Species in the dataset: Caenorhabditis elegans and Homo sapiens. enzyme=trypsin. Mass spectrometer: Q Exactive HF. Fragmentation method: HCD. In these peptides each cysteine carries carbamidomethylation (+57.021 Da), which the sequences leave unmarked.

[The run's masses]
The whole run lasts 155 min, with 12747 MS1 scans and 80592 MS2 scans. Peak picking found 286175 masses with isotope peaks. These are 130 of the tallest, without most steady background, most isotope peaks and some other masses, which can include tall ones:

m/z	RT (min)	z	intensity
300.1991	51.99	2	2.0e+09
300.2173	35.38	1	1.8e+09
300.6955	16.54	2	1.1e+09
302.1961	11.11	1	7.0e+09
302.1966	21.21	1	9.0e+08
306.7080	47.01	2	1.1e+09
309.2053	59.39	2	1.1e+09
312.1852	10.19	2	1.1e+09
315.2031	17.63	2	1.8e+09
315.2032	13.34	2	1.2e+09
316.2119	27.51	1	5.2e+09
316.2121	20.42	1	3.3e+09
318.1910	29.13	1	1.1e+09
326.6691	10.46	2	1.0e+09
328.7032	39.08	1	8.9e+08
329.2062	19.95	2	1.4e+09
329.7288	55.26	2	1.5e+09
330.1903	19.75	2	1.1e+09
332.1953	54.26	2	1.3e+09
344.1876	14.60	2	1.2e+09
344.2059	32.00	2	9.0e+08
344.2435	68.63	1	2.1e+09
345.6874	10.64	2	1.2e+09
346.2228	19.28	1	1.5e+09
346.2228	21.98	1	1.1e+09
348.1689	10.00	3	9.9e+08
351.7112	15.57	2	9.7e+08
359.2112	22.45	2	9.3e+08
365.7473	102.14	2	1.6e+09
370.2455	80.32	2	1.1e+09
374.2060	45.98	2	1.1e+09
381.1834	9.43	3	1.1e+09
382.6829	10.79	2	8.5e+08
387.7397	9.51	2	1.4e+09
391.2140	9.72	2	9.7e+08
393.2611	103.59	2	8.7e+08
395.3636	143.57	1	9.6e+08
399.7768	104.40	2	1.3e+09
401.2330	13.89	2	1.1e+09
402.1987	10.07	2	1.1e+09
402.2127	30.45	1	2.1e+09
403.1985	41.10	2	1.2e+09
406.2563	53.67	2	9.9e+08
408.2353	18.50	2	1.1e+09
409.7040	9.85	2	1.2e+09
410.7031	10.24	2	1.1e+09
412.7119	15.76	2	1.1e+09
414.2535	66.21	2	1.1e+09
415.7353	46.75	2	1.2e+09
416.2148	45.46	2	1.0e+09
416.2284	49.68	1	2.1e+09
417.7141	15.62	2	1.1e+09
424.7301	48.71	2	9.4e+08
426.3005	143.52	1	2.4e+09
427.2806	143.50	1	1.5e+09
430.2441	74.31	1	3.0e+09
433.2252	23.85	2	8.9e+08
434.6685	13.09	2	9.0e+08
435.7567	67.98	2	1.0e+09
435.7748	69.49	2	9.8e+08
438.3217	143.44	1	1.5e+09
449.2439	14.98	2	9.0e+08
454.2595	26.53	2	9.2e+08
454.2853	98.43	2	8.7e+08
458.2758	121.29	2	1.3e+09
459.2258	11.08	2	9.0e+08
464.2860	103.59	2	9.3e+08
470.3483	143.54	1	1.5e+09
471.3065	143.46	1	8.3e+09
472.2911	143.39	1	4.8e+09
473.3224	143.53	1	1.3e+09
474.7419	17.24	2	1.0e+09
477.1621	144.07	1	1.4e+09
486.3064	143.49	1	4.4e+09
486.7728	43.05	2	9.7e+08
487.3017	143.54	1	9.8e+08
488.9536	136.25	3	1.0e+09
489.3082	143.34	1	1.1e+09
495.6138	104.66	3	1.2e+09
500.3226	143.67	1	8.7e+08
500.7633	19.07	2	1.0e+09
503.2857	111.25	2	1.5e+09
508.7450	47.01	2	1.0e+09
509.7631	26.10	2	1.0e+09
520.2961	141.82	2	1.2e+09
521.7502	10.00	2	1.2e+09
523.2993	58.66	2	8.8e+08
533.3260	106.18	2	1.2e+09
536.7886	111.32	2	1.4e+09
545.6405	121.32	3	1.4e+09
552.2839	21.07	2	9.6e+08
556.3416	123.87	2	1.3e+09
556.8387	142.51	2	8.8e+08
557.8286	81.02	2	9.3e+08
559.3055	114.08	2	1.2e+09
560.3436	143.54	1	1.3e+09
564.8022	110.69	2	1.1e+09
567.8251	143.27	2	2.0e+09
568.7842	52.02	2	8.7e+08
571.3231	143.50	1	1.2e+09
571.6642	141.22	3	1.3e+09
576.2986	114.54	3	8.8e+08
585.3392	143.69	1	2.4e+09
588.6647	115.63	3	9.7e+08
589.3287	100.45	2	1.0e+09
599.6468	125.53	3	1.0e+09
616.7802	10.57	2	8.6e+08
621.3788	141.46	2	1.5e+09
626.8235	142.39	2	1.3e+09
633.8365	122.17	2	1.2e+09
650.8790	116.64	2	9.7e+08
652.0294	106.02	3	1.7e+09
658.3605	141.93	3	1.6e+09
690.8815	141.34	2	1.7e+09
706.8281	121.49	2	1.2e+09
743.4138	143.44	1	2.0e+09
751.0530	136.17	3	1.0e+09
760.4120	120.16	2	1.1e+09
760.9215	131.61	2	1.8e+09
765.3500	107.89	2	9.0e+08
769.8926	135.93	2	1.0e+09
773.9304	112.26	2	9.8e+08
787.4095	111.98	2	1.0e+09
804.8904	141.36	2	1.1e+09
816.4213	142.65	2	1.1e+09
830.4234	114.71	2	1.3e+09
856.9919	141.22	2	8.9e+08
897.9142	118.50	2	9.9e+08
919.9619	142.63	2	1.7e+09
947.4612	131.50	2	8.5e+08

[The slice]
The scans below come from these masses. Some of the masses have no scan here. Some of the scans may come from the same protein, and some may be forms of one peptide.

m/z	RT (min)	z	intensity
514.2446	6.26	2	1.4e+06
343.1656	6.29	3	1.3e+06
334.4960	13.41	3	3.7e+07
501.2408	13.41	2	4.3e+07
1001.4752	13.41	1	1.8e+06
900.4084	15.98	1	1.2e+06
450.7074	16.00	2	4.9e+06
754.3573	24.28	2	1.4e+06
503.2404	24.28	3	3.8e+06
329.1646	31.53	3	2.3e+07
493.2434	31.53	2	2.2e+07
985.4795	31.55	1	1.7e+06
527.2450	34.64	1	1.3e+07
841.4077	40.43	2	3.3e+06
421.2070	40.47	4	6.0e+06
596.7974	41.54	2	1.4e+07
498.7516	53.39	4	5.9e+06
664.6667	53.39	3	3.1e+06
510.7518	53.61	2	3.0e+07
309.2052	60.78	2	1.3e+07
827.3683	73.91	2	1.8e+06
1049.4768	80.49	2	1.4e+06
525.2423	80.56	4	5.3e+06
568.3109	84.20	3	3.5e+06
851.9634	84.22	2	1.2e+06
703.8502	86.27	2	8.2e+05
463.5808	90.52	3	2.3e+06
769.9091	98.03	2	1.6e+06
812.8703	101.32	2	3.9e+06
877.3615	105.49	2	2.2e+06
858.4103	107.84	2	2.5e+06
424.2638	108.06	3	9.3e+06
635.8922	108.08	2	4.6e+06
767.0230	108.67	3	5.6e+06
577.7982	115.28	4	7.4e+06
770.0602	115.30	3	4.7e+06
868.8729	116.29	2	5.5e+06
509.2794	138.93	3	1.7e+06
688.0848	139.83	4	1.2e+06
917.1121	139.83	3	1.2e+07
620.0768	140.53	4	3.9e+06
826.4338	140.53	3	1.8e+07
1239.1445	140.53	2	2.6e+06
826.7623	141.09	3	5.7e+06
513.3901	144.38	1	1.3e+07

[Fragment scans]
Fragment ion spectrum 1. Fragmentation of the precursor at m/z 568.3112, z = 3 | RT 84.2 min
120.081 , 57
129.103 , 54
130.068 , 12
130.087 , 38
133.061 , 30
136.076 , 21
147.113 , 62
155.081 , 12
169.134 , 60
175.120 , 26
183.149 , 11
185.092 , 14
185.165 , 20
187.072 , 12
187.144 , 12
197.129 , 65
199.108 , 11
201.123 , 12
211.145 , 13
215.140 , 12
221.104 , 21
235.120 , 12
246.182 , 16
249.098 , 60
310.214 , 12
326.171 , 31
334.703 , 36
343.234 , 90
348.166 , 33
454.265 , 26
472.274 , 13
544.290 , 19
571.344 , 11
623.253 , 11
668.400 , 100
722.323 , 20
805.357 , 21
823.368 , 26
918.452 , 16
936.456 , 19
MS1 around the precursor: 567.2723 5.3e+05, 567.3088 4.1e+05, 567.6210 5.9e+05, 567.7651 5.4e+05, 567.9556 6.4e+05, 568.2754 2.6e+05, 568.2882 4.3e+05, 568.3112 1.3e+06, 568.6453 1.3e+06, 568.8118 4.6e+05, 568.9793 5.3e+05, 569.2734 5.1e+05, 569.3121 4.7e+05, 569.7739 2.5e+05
Assignments: y1-H2O = 129.103, y1-NH3 = 130.087, y1 = 147.113, internal VP-CO = 169.134, internal TI-CO = 187.144, internal VP = 197.129, internal VT = 201.123, internal TI = 215.140, y2 = 246.182, internal IVP = 310.214, internal PVE = 326.171, y6 2+ = 334.703, y3 = 343.234, y4-H2O = 454.265, y4 = 472.274, y5 = 571.344, b6 = 623.253, y6 = 668.400, b7 = 722.323, b8-H2O = 805.357, b8 = 823.368, b9-H2O = 918.452, b9 = 936.456
Leading candidate: GGDQQHVTIVPVEPVK - high, 99%
Source protein: Ceramide kinase 1 (cerk-1, Q9TZI1)

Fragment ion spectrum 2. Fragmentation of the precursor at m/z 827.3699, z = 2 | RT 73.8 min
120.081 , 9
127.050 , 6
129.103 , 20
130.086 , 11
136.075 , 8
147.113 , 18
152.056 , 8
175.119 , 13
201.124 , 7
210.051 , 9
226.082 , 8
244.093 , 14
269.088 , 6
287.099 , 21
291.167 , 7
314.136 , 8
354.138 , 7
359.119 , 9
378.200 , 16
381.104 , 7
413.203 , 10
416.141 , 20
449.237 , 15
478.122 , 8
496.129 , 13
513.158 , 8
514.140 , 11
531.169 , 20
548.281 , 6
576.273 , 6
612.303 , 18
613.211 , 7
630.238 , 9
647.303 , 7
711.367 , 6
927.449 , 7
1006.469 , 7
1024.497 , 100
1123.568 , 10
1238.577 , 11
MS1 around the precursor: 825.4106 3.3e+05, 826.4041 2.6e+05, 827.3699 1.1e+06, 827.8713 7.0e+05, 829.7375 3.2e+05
Assignments: y1-H2O = 129.103, y1-NH3 = 130.086, Y immonium = 136.075, y1 = 147.113, internal NE-H2O = 226.082, internal NE = 244.093, b3-H2O = 269.088, b3 = 287.099, y3 = 291.167, internal PSE = 314.136, internal NED = 359.119, y4 = 378.200, internal VPSE = 413.203, b4 = 416.141, y5 = 449.237, b5-H2O = 513.158, b5-NH3 = 514.140, b5 = 531.169, y6 = 612.303, b6-NH3 = 613.211, b6 = 630.238, internal PSEVYA = 647.303, y7 = 711.367, y9 = 927.449, y10 = 1024.497, y11 = 1123.568
Leading candidate: N[+0.9840]GNEDVPSEVYASSGK - medium, 70%; NGN[+0.9840]EDVPSEVYASSGK - very low, 30%
Same sequence; the site is what is uncertain.
Source protein: Conserved regulator of innate immunity protein 3 (cri-3, Q21018)

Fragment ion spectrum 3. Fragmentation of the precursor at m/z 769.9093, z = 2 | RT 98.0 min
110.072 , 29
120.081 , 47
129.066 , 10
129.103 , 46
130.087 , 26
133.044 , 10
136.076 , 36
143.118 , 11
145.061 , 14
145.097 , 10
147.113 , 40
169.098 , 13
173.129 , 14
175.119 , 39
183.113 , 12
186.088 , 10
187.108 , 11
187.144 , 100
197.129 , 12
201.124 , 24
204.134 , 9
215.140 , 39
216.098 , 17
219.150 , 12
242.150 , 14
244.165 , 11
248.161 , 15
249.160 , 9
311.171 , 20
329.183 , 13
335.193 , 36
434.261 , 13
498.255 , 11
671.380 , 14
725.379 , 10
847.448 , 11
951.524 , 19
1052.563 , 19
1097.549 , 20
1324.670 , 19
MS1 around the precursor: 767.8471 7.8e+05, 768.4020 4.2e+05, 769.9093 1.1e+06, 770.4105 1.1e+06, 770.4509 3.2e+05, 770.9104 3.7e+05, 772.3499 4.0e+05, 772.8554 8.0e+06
Assignments: F immonium = 120.081, y1-H2O = 129.103, y1-NH3 = 130.087, internal SG = 145.061, y1 = 147.113, internal VS-H2O = 169.098, internal LS-CO = 173.129, internal LS-H2O = 183.113, internal GQ = 186.088, internal VS = 187.108, a2 = 187.144, b2-H2O = 197.129, internal LS = 201.124, b2 = 215.140, y2 = 248.161, y3 = 335.193, y4 = 434.261, y9 = 951.524, y10 = 1052.563, y13 = 1324.670
Leading candidate: TLSGQTGEAFLVSTK - high, 99%
Source protein: Probable methionine synthase (metr-1, Q09582)

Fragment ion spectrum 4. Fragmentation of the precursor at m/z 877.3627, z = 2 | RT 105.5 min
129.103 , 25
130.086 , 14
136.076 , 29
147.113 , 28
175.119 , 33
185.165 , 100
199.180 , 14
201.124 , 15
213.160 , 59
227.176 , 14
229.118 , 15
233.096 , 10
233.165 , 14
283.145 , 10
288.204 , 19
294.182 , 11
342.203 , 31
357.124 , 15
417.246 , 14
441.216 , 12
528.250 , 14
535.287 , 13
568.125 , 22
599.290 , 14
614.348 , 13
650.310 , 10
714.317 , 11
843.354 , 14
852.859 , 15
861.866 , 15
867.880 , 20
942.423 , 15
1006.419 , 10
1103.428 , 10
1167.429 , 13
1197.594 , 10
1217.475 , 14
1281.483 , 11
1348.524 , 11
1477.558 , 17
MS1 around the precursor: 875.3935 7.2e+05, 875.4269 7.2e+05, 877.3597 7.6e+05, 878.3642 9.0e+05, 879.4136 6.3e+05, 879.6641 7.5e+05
Assignments: y1-H2O = 129.103, y1-NH3 = 130.086, Y immonium = 136.076, y1 = 147.113, a2 = 185.165, internal VE-CO = 201.124, b2 = 213.160, internal VE = 229.118, y2 = 294.182, b3 = 342.203, y3 = 441.216, y4 = 528.250, y5-CH4SO = 535.287, y5 = 599.290, y6 = 714.317, y7 = 843.354, y8-CH4SO = 942.423, y8 = 1006.419, y10-CH4SO = 1217.475, y10 = 1281.483, y11-CH4SO = 1348.524, y12-CH4SO = 1477.558
Leading candidate: LVEMN[+0.9840]CYEDASM[+15.9949]FK - high, 98%
Source protein: Translationally-controlled tumor protein homolog (tct-1, Q93573)

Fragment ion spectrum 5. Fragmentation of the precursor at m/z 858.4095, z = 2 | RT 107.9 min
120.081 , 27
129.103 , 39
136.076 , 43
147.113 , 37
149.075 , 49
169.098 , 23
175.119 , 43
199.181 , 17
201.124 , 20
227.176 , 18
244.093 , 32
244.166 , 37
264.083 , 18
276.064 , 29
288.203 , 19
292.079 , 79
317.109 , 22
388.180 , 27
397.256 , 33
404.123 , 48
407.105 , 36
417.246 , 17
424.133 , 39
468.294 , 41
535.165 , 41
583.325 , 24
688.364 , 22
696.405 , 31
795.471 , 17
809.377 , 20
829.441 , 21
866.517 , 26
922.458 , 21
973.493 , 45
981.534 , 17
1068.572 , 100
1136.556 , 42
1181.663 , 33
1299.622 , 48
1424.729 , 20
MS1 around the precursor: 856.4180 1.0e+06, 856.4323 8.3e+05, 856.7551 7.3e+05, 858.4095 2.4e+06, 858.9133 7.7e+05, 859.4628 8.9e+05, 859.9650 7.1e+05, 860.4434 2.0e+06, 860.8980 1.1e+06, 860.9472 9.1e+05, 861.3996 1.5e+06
Assignments: y1-H2O = 129.103, y1 = 147.113, internal IS = 201.124, internal DQ = 244.093, a2 = 264.083, internal CD = 276.064, b2 = 292.079, y3 = 397.256, internal CDQ = 404.123, b3 = 407.105, y4 = 468.294, b4 = 535.165, y5 = 583.325, y6 = 696.405, y7 = 795.471, y8 = 866.517, y9 = 981.534, y10 = 1068.572, y11 = 1181.663, y13 = 1424.729
Leading candidate: MCDQISDAVLDAHLK - high, 99%
Source protein: Probable S-adenosylmethionine synthase 1 (sams-1, O17680)

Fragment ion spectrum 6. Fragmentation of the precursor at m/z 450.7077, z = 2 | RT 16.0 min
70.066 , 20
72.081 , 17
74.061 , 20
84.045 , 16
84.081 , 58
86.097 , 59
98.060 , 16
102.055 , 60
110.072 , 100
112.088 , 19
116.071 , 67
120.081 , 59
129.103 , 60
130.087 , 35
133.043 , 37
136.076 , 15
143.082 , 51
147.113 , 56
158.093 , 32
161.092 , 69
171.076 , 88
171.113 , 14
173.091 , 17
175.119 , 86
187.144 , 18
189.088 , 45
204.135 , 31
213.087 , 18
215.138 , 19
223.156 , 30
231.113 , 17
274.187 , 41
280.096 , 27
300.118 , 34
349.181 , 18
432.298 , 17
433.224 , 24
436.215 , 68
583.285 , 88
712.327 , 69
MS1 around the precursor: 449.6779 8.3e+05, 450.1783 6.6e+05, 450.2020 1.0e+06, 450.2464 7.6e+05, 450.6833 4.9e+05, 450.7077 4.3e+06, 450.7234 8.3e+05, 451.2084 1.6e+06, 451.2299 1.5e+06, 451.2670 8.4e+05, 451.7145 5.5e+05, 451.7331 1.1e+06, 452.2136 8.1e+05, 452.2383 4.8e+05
Assignments: T immonium = 74.061, E-H2O immonium = 84.045, E immonium = 102.055, R-NH3 immonium = 112.088, F immonium = 120.081, y1-NH3 = 158.093, a2 = 161.092, b2-H2O = 171.076, y1 = 175.119, b2 = 189.088, b3-H2O = 300.118, y3 = 349.181, y4 = 436.215, y5 = 583.285, y6 = 712.327
Leading candidate: STEFSSSR - high, 99%
Source protein: Zasp-like motif domain-containing protein (pqn-22, H2KZA3)

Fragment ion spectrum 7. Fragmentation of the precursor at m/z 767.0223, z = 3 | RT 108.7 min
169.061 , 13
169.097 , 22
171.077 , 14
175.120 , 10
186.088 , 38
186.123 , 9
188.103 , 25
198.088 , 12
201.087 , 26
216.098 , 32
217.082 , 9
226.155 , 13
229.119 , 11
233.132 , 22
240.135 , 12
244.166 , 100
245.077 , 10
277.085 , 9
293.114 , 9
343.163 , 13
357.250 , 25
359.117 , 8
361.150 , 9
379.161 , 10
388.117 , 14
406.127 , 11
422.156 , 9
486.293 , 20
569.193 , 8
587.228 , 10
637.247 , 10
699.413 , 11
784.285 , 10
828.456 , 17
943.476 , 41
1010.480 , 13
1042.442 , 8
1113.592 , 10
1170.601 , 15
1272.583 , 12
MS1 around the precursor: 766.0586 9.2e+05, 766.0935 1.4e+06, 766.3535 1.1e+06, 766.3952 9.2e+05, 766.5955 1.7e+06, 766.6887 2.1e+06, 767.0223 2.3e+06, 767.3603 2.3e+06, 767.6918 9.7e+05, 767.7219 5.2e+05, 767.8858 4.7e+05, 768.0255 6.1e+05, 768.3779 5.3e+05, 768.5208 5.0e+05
Assignments: a2 = 188.103, b2-H2O = 198.088, b2 = 216.098, internal DE-CO = 217.082, y2-H2O = 226.155, internal LD = 229.119, y2 = 244.166, internal DE = 245.077, internal EM[+15.9949] = 277.085, internal YE = 293.114, internal ENV = 343.163, y3 = 357.250, internal DEN = 359.117, b3-H2O = 361.150, b3 = 379.161, internal EEM[+15.9949]-H2O = 388.117, internal EEM[+15.9949] = 406.127, internal YEE = 422.156, y4 = 486.293, internal YEEM[+15.9949] = 569.193, b5 = 637.247, b6 = 784.285, y8 = 943.476, y11 = 1170.601
Leading candidate: NTYEEM[+15.9949]VSGTGGLDENVELPK picked at isotope +1 - high, 99%
Source protein: AFG3-like protein spg-7 (spg-7, Q9N3T5)

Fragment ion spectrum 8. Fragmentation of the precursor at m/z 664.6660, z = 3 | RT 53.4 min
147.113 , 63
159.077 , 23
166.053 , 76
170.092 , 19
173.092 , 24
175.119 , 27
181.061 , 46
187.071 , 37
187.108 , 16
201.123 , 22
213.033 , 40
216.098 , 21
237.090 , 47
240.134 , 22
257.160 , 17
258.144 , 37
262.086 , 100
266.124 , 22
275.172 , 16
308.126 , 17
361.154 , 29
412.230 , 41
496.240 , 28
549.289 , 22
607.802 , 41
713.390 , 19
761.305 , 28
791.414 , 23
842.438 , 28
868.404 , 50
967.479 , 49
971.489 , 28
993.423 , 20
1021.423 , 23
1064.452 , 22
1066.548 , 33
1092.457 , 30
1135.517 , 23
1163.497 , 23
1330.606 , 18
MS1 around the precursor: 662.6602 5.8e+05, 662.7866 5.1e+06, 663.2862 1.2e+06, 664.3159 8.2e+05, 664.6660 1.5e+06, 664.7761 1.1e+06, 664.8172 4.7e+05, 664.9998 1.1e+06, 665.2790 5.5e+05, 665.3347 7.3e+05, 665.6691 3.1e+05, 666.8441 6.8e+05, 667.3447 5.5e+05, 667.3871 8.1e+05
Assignments: y1 = 147.113, b2 = 216.098, y2-H2O = 257.160, y2-NH3 = 258.144, y2 = 275.172, y3 = 412.230, y4 = 549.289, b6 = 713.390, y6 = 791.414, b7 = 842.438, b8 = 971.489, b11 = 1330.606
Leading candidate: NTLRLDEETEELHHQK - high, 99%
Source protein: HTH cro/C1-type domain-containing protein (mbf-1, Q9XTV4)
Looks chimeric with: NM[+15.9949]VVGESVYGEK, 2+, precursor 664.32. Ions: b2 = 262.086, b3 = 361.154, y4 = 496.240, y8 = 868.404, y9 = 967.479, y10 = 1066.548

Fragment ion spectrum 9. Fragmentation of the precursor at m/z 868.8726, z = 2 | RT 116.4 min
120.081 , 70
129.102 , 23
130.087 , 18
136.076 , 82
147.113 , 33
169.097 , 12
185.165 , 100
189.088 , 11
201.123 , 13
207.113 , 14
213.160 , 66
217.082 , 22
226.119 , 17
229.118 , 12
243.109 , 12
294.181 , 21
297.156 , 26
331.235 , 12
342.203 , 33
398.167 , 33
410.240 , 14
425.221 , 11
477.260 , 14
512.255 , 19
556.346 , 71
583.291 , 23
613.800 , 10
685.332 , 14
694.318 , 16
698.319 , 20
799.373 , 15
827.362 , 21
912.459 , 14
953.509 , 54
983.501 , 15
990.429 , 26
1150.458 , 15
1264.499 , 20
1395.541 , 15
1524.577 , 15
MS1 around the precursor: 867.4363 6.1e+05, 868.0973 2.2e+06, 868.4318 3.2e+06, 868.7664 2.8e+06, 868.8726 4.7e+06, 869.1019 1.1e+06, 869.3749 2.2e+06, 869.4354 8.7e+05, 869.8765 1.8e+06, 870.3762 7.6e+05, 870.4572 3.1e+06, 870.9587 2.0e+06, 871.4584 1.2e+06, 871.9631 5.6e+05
Relative to scan 4, the neutral mass is about 16.98 Da lighter. Recurring here: scan 4's b2, b3, y1 and y2. Shifted by that mass: that scan's y10 to 1264.499.
Assignments: F immonium = 120.081, y1-H2O = 129.102, y1-NH3 = 130.087, Y immonium = 136.076, y1 = 147.113, a2 = 185.165, internal VE-CO = 201.123, b2 = 213.160, internal VE = 229.118, y2 = 294.181, b3 = 342.203, y3 = 425.221, y4 = 512.255, y5 = 583.291, y6 = 698.319, y7 = 827.362, y8 = 990.429, y9 = 1150.458, y10 = 1264.499, y11 = 1395.541, y12 = 1524.577
Leading candidate: LVEMNCYEDASMFK - high, 99%
Source protein: Translationally-controlled tumor protein homolog (tct-1, Q93573)

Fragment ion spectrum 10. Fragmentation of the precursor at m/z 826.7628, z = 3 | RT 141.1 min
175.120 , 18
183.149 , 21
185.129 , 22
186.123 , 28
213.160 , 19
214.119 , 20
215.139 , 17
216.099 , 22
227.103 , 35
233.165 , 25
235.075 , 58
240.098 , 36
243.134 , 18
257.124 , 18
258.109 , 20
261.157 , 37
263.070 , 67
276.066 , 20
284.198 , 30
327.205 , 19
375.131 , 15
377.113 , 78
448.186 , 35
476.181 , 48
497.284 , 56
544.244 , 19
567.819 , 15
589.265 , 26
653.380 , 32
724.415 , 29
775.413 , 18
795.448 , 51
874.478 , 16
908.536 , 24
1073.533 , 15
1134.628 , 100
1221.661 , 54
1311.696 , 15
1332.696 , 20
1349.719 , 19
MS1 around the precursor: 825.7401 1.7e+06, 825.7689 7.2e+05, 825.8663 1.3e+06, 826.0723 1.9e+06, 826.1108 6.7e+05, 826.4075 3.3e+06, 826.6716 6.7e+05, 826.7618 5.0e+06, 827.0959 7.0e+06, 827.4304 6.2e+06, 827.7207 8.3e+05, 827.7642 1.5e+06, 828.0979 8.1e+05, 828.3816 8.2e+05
Assignments: internal AL = 185.129, internal VN-CO = 186.123, internal VL = 213.160, internal VN = 214.119, internal LE-CO = 215.139, internal QS = 216.099, internal PE = 227.103, internal EQ-H2O = 240.098, internal LE = 243.134, internal QQ = 257.124, internal EQ = 258.109, y2 = 261.157, internal CN[+0.9840] = 276.066, internal LVA = 284.198, b3 = 377.113, a4 = 448.186, b4 = 476.181, y4 = 497.284, y11 2+ = 567.819, b5 = 589.265, y6 = 653.380, y7 = 724.415, y8 = 795.448, y9 = 908.536, y11 = 1134.628, y12 = 1221.661, y13-NH3 = 1332.696, y13 = 1349.719
Leading candidate: TCN[+0.9840]VLVALEQQSPEIAAGVHVNK - low, 40%; something else - low, 60%
Source protein: Probable S-adenosylmethionine synthase 1 (sams-1, O17680), if the peptide is right

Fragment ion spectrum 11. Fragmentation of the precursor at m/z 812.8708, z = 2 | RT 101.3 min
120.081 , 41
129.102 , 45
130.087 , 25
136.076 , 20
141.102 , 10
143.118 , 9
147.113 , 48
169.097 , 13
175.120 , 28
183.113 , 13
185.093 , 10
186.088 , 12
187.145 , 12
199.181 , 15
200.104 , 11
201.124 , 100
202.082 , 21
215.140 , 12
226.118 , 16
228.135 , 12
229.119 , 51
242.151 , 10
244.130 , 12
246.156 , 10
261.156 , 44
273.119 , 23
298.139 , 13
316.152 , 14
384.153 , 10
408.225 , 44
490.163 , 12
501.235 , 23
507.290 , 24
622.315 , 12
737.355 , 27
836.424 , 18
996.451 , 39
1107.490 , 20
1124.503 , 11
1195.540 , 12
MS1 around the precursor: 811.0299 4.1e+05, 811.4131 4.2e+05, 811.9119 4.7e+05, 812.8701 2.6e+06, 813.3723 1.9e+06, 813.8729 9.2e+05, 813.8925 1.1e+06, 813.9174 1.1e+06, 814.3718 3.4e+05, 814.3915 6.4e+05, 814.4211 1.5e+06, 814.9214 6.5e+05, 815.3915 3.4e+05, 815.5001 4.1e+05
Assignments: F immonium = 120.081, y1-H2O = 129.102, y1-NH3 = 130.087, y1 = 147.113, internal NA = 186.088, internal AQ = 200.104, a2 = 201.124, internal SN = 202.082, b2 = 229.119, y2-NH3 = 244.130, y2 = 261.156, internal SNA = 273.119, b3-H2O = 298.139, b3 = 316.152, y3 = 408.225, internal CVDD = 490.163, b5 = 501.235, y4 = 507.290, y5 = 622.315, y6 = 737.355, y7 = 836.424, y8 = 996.451, y9-NH3 = 1107.490, y9 = 1124.503, y10 = 1195.540
Leading candidate: DLSNAQCVDDVFNK - high, 99%
Source protein: Zasp-like motif domain-containing protein (pqn-22, H2KZA3)

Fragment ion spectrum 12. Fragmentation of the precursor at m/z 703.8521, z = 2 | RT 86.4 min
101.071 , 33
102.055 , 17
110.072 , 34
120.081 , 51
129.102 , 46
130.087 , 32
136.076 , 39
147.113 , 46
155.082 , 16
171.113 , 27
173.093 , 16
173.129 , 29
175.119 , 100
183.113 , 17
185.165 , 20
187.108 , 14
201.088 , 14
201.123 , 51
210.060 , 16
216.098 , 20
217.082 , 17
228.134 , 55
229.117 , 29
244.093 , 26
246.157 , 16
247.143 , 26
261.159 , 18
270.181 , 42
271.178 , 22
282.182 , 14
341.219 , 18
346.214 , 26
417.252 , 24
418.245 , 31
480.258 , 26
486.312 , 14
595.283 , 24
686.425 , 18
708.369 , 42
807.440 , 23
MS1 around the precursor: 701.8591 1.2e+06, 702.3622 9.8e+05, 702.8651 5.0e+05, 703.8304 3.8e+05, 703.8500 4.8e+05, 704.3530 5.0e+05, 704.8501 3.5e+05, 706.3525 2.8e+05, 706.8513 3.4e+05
Assignments: Q immonium = 101.071, Y immonium = 136.076, y1 = 175.119, a2 = 201.123, b2 = 229.117, y2 = 246.157, internal QVI = 341.219, y4 = 480.258, y5 = 595.283, y6 = 708.369, y7 = 807.440
Leading candidate: IDQDQVIDYAAR - high, 99%
Source protein: Probable methionine synthase (metr-1, Q09582)

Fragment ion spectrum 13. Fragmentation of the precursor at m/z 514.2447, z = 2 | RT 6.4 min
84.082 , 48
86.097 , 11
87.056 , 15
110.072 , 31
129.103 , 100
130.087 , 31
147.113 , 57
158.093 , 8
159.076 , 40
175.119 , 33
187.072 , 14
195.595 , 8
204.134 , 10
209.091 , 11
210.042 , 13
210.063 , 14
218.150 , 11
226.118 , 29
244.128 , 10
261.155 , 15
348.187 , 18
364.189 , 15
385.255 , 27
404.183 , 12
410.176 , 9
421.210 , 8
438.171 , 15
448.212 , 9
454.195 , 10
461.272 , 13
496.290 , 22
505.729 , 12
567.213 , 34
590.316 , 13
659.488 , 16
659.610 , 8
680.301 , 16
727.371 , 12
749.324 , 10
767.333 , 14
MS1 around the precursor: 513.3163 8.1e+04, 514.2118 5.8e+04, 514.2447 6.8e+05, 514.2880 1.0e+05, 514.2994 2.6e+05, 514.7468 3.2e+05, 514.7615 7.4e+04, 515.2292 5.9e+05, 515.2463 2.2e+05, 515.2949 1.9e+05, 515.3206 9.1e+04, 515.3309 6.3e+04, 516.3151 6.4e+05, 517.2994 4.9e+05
Assignments: K-NH3 immonium = 84.082, L/I immonium = 86.097, N immonium = 87.056, H immonium = 110.072, y1-H2O = 129.103, y1-NH3 = 130.087, y1 = 147.113, a2 = 159.076, b2 = 187.072, y2-NH3 = 244.128, y2 = 261.155, y3 = 348.187, y6 2+ = 364.189, a4 = 410.176, y7 2+ = 421.210, b4 = 438.171, y8-NH3 2+ = 448.212, y4 = 461.272, p-NH3 2+ = 505.729, b5 = 567.213, y5 = 590.316, b6 = 680.301, y6 = 727.371, b7-H2O = 749.324, b7 = 767.333
Leading candidate: DANHEISNK - high, 99%
Source protein: AFG3-like protein spg-7 (spg-7, Q9N3T5)

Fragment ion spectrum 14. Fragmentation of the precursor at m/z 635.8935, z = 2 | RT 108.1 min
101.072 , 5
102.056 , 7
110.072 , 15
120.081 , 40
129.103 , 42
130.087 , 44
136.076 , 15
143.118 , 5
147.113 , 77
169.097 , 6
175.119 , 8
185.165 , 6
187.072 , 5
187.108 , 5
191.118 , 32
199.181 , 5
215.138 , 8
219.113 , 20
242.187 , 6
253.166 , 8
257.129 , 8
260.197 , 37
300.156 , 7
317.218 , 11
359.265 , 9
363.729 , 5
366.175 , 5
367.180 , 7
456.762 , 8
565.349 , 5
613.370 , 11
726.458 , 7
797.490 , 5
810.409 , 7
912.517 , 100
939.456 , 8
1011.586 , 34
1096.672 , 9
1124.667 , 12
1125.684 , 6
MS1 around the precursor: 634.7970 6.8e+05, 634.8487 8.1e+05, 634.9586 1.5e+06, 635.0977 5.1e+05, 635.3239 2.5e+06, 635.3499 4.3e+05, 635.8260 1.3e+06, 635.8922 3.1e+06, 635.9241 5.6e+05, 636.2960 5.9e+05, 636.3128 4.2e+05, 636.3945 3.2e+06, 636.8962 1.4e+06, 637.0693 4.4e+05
Assignments: E immonium = 102.056, y1-H2O = 129.103, y1-NH3 = 130.087, y1 = 147.113, internal AD = 187.072, internal TI = 215.138, y2-H2O = 242.187, b2-NH3 = 253.166, y2 = 260.197, internal LAD = 300.156, y3 = 359.265, b6 2+ = 363.729, b8 2+ = 456.762, b5 = 613.370, b6 = 726.458, b7 = 797.490, b8 = 912.517, b9 = 1011.586, a10 = 1096.672, b10 = 1124.667
Leading candidate: LRETILADVIK - high, 99%
Source protein: Probable S-adenosylmethionine synthase 1 (sams-1, O17680)

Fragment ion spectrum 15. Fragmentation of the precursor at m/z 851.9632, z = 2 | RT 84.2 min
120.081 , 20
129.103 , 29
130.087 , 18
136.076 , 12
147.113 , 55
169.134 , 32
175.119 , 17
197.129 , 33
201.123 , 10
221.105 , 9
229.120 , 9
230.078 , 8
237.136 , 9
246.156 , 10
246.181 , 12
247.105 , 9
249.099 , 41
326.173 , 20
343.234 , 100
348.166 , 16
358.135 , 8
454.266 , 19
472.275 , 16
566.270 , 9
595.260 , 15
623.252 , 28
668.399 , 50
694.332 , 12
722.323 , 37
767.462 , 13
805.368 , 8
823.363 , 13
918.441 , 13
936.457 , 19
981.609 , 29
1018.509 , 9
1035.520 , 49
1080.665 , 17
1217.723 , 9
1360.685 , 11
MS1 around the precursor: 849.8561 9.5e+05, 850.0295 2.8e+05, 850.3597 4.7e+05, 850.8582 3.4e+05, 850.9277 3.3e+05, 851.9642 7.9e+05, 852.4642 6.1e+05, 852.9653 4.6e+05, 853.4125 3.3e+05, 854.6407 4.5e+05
Same neutral mass as scan 1, at another charge and at about the same time. The peaks in common include scan 1's b7, b8, b9, y1, y2, y3, y4 and y6.
Assignments: y1-H2O = 129.103, y1-NH3 = 130.087, y1 = 147.113, internal VP-CO = 169.134, internal VP = 197.129, internal VT = 201.123, internal VE = 229.120, b3 = 230.078, internal HV = 237.136, y2 = 246.181, internal PVE = 326.173, y3 = 343.234, b4 = 358.135, y4-H2O = 454.266, y4 = 472.275, a6 = 595.260, b6 = 623.252, y6 = 668.399, b7 = 722.323, y7 = 767.462, b8-H2O = 805.368, b8 = 823.363, b9-H2O = 918.441, b9 = 936.457, y9 = 981.609, b10-NH3 = 1018.509, b10 = 1035.520, y10 = 1080.665, y11 = 1217.723, b13 = 1360.685
Leading candidate: GGDQQHVTIVPVEPVK - high, 99%
Source protein: Ceramide kinase 1 (cerk-1, Q9TZI1)

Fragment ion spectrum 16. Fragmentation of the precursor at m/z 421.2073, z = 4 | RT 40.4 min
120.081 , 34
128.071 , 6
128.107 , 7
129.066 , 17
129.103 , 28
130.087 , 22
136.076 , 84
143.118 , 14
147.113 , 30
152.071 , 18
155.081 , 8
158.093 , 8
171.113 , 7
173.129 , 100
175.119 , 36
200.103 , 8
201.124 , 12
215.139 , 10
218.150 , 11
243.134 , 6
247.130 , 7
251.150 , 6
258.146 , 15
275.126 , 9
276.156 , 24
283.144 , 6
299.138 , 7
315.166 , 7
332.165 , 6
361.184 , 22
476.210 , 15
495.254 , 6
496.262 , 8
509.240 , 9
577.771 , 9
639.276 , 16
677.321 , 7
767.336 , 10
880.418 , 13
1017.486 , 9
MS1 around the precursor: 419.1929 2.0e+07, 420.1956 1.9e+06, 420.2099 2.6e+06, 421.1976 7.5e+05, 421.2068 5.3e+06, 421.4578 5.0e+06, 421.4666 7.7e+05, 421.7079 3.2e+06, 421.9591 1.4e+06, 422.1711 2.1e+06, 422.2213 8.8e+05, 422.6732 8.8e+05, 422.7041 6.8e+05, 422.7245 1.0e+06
Assignments: internal GA = 129.066, Y immonium = 136.076, internal LG-CO = 143.118, y1-NH3 = 158.093, internal LG = 171.113, a2 = 173.129, y1 = 175.119, internal AQ = 200.103, b2 = 201.124, internal HH-CO = 247.130, internal HL = 251.150, b3 = 258.146, internal HH = 275.126, y3 = 361.184, y4 = 476.210, y8 2+ = 509.240, y9 2+ = 577.771, y5 = 639.276, y11 2+ = 677.321, y6 = 767.336, y7 = 880.418, y8 = 1017.486
Leading candidate: SLGAAQHHLQYDADR - high, 99%
Source protein: AFG3-like protein spg-7 (spg-7, Q9N3T5)

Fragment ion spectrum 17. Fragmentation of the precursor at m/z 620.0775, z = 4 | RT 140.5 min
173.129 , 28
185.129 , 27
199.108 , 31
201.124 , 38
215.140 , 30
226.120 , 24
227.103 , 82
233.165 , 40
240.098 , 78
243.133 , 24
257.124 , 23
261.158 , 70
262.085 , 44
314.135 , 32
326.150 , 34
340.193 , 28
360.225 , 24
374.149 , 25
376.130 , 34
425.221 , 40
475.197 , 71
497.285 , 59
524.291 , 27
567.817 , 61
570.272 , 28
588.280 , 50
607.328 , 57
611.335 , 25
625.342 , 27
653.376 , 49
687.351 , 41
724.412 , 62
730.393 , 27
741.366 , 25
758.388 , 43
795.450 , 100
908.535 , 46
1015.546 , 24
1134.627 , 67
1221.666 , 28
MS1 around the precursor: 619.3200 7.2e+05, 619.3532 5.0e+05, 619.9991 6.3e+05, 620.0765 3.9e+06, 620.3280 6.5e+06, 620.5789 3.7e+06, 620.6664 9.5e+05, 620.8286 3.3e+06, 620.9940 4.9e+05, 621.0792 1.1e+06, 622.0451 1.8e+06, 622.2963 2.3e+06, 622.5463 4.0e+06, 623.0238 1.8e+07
Assignments: internal AL = 185.129, internal PE-CO = 199.108, internal LE-CO = 215.140, internal PE = 227.103, internal LE = 243.133, internal QQ = 257.124, y2 = 261.158, b2 = 262.085, internal SPE = 314.135, y3 = 360.225, internal CNV = 374.149, b3 = 376.130, b4 = 475.197, y4 = 497.285, y11 2+ = 567.817, b5-H2O = 570.272, b5 = 588.280, y12 2+ = 611.335, y6 = 653.376, b6 = 687.351, y7 = 724.412, y14-H2O 2+ = 730.393, b7-NH3 = 741.366, b7 = 758.388, y8 = 795.450, y9 = 908.535, y11 = 1134.627, y12 = 1221.666
Leading candidate: TCNVLVALEQQSPEIAAGVHVNK - high, 99%
Source protein: Probable S-adenosylmethionine synthase 1 (sams-1, O17680)

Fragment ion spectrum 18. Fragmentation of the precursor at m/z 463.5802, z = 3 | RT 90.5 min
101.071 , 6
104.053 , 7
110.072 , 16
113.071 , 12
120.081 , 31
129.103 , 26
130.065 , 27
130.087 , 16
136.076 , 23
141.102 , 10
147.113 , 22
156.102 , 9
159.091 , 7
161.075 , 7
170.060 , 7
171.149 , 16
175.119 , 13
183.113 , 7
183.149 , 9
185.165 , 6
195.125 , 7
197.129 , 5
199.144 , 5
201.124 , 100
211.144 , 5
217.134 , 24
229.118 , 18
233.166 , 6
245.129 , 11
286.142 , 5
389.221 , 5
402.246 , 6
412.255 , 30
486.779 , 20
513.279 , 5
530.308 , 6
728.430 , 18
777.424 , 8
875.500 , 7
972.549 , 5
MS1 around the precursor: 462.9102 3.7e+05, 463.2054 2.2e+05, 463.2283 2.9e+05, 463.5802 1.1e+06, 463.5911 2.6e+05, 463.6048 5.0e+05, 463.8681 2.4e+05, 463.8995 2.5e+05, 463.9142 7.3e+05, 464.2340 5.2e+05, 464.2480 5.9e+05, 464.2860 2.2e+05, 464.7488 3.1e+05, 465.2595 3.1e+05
Assignments: M immonium = 104.053, F immonium = 120.081, y1-H2O = 129.103, y1-NH3 = 130.087, y1 = 147.113, a2 = 201.124, internal PF-CO = 217.134, b2 = 229.118, internal PF = 245.129, b3 = 286.142, y4 = 412.255, y9 2+ = 486.779, y7 = 728.430, y8 = 875.500, y9 = 972.549
Leading candidate: DIGMPFSTKPPAK - high, 99%
Source protein: HTH cro/C1-type domain-containing protein (mbf-1, Q9XTV4)

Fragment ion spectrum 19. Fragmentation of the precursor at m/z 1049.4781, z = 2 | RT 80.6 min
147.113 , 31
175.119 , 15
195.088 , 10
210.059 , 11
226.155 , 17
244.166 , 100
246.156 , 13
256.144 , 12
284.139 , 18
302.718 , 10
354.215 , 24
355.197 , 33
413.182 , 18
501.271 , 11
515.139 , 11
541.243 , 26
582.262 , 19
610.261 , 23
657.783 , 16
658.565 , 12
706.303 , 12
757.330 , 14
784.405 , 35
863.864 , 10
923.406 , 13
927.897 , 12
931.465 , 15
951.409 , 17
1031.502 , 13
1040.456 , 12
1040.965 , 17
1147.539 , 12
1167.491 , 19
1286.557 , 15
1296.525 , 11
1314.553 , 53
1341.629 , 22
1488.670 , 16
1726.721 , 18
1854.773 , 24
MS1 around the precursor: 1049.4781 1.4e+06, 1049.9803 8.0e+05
Assignments: y1 = 147.113, internal GH = 195.088, y2-H2O = 226.155, y2 = 244.166, internal PW-CO = 256.144, internal PW = 284.139, y3-H2O = 354.215, y3-NH3 = 355.197, internal PWE = 413.182, y4 = 501.271, internal PWEQ = 541.243, a6 = 582.262, b6 = 610.261, b12 2+ = 657.783, b13 2+ = 706.303, b7 = 757.330, y6 = 784.405, b15 2+ = 863.864, b16 2+ = 927.897, y7 = 931.465, b9 = 951.409, p-H2O 2+ = 1040.456, p-NH3 2+ = 1040.965, y9 = 1147.539, b11 = 1167.491, a12 = 1286.557, b12-H2O = 1296.525, b12 = 1314.553, y11 = 1341.629, y12 = 1488.670, b15 = 1726.721, b16 = 1854.773
Leading candidate: TAENGHFGHSEFPWEQPK - high, 99%
Source protein: Probable S-adenosylmethionine synthase 1 (sams-1, O17680)

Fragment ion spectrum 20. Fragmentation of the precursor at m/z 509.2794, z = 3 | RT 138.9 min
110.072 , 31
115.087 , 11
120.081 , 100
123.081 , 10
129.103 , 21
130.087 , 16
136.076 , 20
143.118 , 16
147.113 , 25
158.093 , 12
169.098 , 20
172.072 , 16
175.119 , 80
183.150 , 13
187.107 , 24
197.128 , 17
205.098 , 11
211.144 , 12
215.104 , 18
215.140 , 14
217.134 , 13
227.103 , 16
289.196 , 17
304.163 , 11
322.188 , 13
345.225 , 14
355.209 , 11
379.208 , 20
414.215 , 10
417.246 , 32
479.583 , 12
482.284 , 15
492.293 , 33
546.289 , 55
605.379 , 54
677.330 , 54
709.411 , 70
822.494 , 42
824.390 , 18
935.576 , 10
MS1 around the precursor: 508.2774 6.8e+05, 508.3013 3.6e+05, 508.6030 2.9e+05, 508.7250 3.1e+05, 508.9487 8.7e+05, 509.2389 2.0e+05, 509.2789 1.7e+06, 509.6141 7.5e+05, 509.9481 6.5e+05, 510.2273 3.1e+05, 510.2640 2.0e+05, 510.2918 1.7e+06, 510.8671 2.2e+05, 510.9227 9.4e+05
Assignments: H immonium = 110.072, F immonium = 120.081, a2 = 143.118, y1-NH3 = 158.093, y1 = 175.119, internal LP-CO = 183.150, internal LP = 211.144, y2 = 304.163, internal AHL = 322.188, b4 = 379.208, y3 = 417.246, b5 = 492.293, y4 = 546.289, b6 = 605.379, y5 = 677.330, y6 = 824.390
Leading candidate: AVAHLLPFMEIER - high, 99%
Source protein: Probable methionine synthase (metr-1, Q09582)

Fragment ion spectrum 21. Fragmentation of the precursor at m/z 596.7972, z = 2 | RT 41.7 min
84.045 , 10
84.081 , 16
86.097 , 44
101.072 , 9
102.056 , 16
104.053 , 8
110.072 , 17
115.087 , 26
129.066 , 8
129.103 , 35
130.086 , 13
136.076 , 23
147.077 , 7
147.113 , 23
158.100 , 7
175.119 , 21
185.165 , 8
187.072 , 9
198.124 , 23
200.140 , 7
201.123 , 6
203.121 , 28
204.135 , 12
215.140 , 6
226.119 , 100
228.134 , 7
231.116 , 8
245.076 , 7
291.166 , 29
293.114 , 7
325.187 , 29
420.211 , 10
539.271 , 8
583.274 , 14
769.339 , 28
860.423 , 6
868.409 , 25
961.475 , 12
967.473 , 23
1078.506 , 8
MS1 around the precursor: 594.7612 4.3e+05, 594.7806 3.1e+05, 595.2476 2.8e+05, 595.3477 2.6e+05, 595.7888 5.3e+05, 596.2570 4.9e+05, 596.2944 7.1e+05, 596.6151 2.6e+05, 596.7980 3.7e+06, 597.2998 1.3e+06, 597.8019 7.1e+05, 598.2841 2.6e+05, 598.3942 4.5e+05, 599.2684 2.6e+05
Assignments: E-H2O immonium = 84.045, K-NH3 immonium = 84.081, Q immonium = 101.072, E immonium = 102.056, y1-H2O = 129.103, y1-NH3 = 130.086, Y immonium = 136.076, y1 = 147.113, internal GE = 187.072, a2 = 198.124, internal QV-CO = 200.140, y2 = 204.135, b2 = 226.119, internal QV = 228.134, y3 = 291.166, internal EY = 293.114, b3 = 325.187, y4 = 420.211, y10-H2O 2+ = 539.271, y5 = 583.274, y7 = 769.339, y8 = 868.409, y9 = 967.473, y10-NH3 = 1078.506
Leading candidate: PQVVGEYESGK - high, 99%
Source protein: HTH cro/C1-type domain-containing protein (mbf-1, Q9XTV4)

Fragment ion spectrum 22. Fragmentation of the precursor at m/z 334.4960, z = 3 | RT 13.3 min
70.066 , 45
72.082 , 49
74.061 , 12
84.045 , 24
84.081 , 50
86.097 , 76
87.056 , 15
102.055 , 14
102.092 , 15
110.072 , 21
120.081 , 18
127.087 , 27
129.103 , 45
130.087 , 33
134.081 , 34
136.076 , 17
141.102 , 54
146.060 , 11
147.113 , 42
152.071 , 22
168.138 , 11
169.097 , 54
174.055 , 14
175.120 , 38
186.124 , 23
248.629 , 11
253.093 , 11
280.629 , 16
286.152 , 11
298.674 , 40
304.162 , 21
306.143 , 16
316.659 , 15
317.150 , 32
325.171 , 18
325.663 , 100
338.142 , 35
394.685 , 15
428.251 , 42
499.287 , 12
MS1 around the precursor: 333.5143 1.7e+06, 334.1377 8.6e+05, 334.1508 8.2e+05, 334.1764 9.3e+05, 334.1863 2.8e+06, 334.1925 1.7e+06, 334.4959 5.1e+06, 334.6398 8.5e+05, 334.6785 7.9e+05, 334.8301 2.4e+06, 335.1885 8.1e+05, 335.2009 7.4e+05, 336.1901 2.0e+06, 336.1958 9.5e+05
Assignments: V immonium = 72.082, y1 2+ = 74.061, E-H2O immonium = 84.045, K-NH3 immonium = 84.081, L/I immonium = 86.097, a1 = 87.056, E immonium = 102.055, H immonium = 110.072, y1-H2O = 129.103, y1-NH3 = 130.087, y1 = 147.113, a2 = 186.124, y4-CH4SO 2+ = 248.629, y4 2+ = 280.629, y5-CH4SO 2+ = 306.143, y5 2+ = 338.142, y6 2+ = 394.685
Leading candidate: NVIDHM[+15.9949]EK - high, 99%
Source protein: Translationally-controlled tumor protein homolog (tct-1, Q93573)

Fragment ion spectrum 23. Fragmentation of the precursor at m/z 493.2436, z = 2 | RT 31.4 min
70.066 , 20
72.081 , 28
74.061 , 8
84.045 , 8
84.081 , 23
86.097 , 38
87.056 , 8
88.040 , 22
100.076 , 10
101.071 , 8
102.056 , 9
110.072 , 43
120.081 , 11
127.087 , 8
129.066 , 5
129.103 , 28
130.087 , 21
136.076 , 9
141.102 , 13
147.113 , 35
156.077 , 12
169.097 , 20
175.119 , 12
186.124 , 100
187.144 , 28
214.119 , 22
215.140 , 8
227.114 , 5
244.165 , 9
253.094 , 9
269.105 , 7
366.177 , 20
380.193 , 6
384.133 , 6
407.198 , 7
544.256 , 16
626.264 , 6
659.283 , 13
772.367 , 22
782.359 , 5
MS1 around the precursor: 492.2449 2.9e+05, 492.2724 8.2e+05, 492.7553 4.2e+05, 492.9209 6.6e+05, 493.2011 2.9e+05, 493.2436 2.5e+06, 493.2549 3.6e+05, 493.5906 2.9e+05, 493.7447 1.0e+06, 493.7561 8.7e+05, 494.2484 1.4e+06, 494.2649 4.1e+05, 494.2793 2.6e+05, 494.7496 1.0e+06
Assignments: V immonium = 72.081, E-H2O immonium = 84.045, K-NH3 immonium = 84.081, L/I immonium = 86.097, a1 = 87.056, D immonium = 88.040, E immonium = 102.056, H immonium = 110.072, y1-H2O = 129.103, y1-NH3 = 130.087, y1 = 147.113, a2 = 186.124, b2 = 214.119, internal DH = 253.094, internal HM = 269.105, internal IDH = 366.177, internal DHM = 384.133, y3 = 407.198, y4 = 544.256, y5 = 659.283, y6 = 772.367
Leading candidate: NVIDHMEK - high, 99%
Source protein: Translationally-controlled tumor protein homolog (tct-1, Q93573)

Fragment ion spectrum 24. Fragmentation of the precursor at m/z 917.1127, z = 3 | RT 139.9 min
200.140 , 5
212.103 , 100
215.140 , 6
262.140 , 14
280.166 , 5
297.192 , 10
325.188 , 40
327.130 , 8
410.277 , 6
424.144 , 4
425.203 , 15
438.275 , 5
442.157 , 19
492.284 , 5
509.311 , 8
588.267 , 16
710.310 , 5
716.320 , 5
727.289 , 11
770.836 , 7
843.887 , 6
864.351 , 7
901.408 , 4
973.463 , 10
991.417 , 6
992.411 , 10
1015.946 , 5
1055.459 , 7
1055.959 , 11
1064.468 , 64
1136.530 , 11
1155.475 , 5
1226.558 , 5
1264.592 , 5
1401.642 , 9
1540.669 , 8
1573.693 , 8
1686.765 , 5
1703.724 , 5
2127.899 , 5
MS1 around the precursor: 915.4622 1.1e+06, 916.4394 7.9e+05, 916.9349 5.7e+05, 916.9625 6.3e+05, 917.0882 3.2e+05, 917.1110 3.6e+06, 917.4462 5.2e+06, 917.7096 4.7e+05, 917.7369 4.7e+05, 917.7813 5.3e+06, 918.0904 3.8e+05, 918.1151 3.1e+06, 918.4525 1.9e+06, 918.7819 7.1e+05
Assignments: internal PN = 212.103, y2 = 262.140, internal LPN = 325.188, internal PGGD = 327.130, y3 = 425.203, internal LPNI = 438.275, internal PGGDD = 442.157, b5-NH3 = 492.284, b5 = 509.311, y4 = 588.267, y5 = 716.320, y14 2+ = 843.887, y15 2+ = 901.408, y8 = 973.463, y18 2+ = 1015.946, y19-H2O 2+ = 1055.459, y19-NH3 2+ = 1055.959, y19 2+ = 1064.468, y9 = 1136.530, y22 2+ = 1226.558, y10 = 1264.592, y11 = 1401.642, y13 = 1573.693, y14 = 1686.765
Leading candidate: LALPNIPGGDDIGDHQYGSLQYYDK - high, 99%
Source protein: Eukaryotic translation initiation factor 3 subunit D (eif-3.D, P30642)

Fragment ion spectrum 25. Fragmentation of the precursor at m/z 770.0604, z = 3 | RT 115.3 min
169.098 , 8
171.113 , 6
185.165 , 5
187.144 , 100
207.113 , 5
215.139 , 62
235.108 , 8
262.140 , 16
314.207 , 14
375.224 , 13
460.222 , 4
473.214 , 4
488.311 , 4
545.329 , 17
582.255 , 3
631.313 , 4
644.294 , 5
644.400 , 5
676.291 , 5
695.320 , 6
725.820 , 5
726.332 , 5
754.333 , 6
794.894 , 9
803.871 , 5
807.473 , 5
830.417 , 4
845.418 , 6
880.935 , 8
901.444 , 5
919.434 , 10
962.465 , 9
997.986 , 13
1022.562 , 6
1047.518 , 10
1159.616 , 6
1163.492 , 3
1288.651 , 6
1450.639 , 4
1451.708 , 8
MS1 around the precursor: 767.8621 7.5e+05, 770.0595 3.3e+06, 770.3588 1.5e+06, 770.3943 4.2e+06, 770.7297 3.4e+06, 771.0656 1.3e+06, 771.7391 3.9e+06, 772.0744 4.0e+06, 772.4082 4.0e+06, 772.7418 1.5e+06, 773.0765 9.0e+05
Assignments: internal VA = 171.113, a2 = 187.144, internal AY-CO = 207.113, b2 = 215.139, internal AY = 235.108, y2 = 262.140, b3 = 314.207, y3 = 375.224, internal YATH = 473.214, y4 = 488.311, y5 = 545.329, y6 = 644.400, y13 2+ = 794.894, y14 2+ = 845.418, y15 2+ = 880.935, y16 2+ = 962.465, y17 2+ = 997.986, y9 = 1022.562, y18 2+ = 1047.518, y10 = 1159.616, y11 = 1288.651, y12 = 1451.708
Leading candidate: TLVAYATHYEHSQYVGLLDK - high, 99%
Source protein: Conserved regulator of innate immunity protein 3 (cri-3, Q21018)

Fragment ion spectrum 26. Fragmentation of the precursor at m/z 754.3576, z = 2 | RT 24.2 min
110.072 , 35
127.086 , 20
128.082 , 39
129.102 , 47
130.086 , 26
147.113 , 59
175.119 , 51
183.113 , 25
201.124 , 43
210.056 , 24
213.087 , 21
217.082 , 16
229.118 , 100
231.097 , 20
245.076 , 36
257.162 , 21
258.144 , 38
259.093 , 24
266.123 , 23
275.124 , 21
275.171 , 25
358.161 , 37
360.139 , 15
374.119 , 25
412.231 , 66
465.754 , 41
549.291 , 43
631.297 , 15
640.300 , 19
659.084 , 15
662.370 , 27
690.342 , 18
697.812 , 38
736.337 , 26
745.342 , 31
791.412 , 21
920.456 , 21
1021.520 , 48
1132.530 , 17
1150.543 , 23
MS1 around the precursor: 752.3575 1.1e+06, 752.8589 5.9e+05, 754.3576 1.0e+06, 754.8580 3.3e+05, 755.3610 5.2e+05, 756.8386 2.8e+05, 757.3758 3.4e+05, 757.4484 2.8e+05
Against scan 8, the neutral mass is about 484.28 Da lighter. Shared peaks include that scan's y1, y2, y3, y4 and y6. Shifted by that mass: that scan's b6 to 229.118 (b2 here), b7 to 358.161 (b3 here).
Assignments: H immonium = 110.072, y1-H2O = 129.102, y1-NH3 = 130.086, y1 = 147.113, a2 = 201.124, internal ET-H2O = 213.087, internal DE-CO = 217.082, b2 = 229.118, internal ET = 231.097, internal DE = 245.076, y2-H2O = 257.162, y2-NH3 = 258.144, internal EE = 259.093, internal HQ = 266.123, internal HH = 275.124, y2 = 275.171, b3 = 358.161, internal EET = 360.139, internal DEE = 374.119, y3 = 412.231, y4 = 549.291, y10-H2O 2+ = 631.297, y10 2+ = 640.300, y5 = 662.370, y11 2+ = 697.812, p-H2O 2+ = 745.342, y6 = 791.412, y7 = 920.456, y9-H2O = 1132.530, y9 = 1150.543
Leading candidate: LDEETEELHHQK - high, 99%
Source protein: HTH cro/C1-type domain-containing protein (mbf-1, Q9XTV4)

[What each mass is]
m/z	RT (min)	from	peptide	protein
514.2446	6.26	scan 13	DANHEISNK	spg-7
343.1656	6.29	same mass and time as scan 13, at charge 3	DANHEISNK	spg-7
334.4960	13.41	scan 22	NVIDHM[+15.9949]EK	tct-1
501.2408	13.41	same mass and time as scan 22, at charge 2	NVIDHM[+15.9949]EK	tct-1
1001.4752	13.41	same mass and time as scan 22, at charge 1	NVIDHM[+15.9949]EK	tct-1
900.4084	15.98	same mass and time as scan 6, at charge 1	STEFSSSR	pqn-22
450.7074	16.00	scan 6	STEFSSSR	pqn-22
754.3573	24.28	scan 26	LDEETEELHHQK	mbf-1
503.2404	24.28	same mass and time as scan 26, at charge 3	LDEETEELHHQK	mbf-1
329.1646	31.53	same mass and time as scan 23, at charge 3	NVIDHMEK	tct-1
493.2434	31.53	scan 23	NVIDHMEK	tct-1
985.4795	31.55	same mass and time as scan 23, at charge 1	NVIDHMEK	tct-1
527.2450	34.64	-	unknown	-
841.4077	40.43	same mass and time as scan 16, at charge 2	SLGAAQHHLQYDADR	spg-7
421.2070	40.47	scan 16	SLGAAQHHLQYDADR	spg-7
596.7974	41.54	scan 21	PQVVGEYESGK	mbf-1
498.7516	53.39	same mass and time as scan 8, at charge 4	NTLRLDEETEELHHQK	mbf-1
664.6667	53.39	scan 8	NTLRLDEETEELHHQK	mbf-1
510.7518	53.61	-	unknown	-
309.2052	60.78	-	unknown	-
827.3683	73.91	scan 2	N[+0.9840]GNEDVPSEVYASSGK (site uncertain)	cri-3
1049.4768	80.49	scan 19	TAENGHFGHSEFPWEQPK	sams-1
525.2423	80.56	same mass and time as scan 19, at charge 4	TAENGHFGHSEFPWEQPK	sams-1
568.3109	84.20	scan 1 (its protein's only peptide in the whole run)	GGDQQHVTIVPVEPVK	cerk-1 (rests on one peptide)
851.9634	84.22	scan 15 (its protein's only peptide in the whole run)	GGDQQHVTIVPVEPVK	cerk-1 (rests on one peptide)
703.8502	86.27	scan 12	IDQDQVIDYAAR	metr-1
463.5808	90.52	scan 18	DIGMPFSTKPPAK	mbf-1
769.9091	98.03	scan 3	TLSGQTGEAFLVSTK	metr-1
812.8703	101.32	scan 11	DLSNAQCVDDVFNK	pqn-22
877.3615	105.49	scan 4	LVEMN[+0.9840]CYEDASM[+15.9949]FK	tct-1
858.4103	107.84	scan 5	MCDQISDAVLDAHLK	sams-1
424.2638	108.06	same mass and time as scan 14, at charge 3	LRETILADVIK	sams-1
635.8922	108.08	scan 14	LRETILADVIK	sams-1
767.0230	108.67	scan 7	NTYEEM[+15.9949]VSGTGGLDENVELPK picked at isotope +1	spg-7
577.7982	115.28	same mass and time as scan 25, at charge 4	TLVAYATHYEHSQYVGLLDK	cri-3
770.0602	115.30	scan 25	TLVAYATHYEHSQYVGLLDK	cri-3
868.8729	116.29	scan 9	LVEMNCYEDASMFK	tct-1
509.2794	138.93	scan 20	AVAHLLPFMEIER	metr-1
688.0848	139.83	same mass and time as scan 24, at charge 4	LALPNIPGGDDIGDHQYGSLQYYDK	eif-3.D
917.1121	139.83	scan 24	LALPNIPGGDDIGDHQYGSLQYYDK	eif-3.D
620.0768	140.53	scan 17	TCNVLVALEQQSPEIAAGVHVNK	sams-1
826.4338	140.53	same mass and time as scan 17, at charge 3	TCNVLVALEQQSPEIAAGVHVNK	sams-1
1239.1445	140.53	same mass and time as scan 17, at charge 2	TCNVLVALEQQSPEIAAGVHVNK	sams-1
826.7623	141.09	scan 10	TCN[+0.9840]VLVALEQQSPEIAAGVHVNK (only a guess)	sams-1, if the peptide is right
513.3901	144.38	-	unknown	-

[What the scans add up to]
- Scans 2 and 25: 2 peptides of Conserved regulator of innate immunity protein 3 (cri-3, Q21018). These scans cover residues 168-183 and 210-229 of its 236 residues.
- Scans 3, 12 and 20: 3 peptides of Probable methionine synthase (metr-1, Q09582). These scans cover residues 224-238, 733-745 and 1217-1228 of its 1249 residues.
- Scans 4, 9, 22 and 23: 2 peptides of Translationally-controlled tumor protein homolog (tct-1, Q93573). These scans cover residues 76-89 and 98-105 of its 181 residues.
- Scans 5, 14, 17 and 19: 4 peptides of Probable S-adenosylmethionine synthase 1 (sams-1, O17680). These scans cover residues 20-34, 90-112, 205-215 and 361-378 of its 403 residues. Scan 10 may belong here too.
- Scans 6 and 11: 2 peptides of Zasp-like motif domain-containing protein (pqn-22, H2KZA3). These scans cover residues 918-925 and 1062-1075 of its 1165 residues.
- Scans 7, 13 and 16: 3 peptides of AFG3-like protein spg-7 (spg-7, Q9N3T5). These scans cover residues 201-215, 520-528 and 739-759 of its 782 residues.
- Scans 8, 18, 21 and 26: 4 peptides of HTH cro/C1-type domain-containing protein (mbf-1, Q9XTV4). These scans cover residues 64-79, 110-120 and 143-155 of its 156 residues.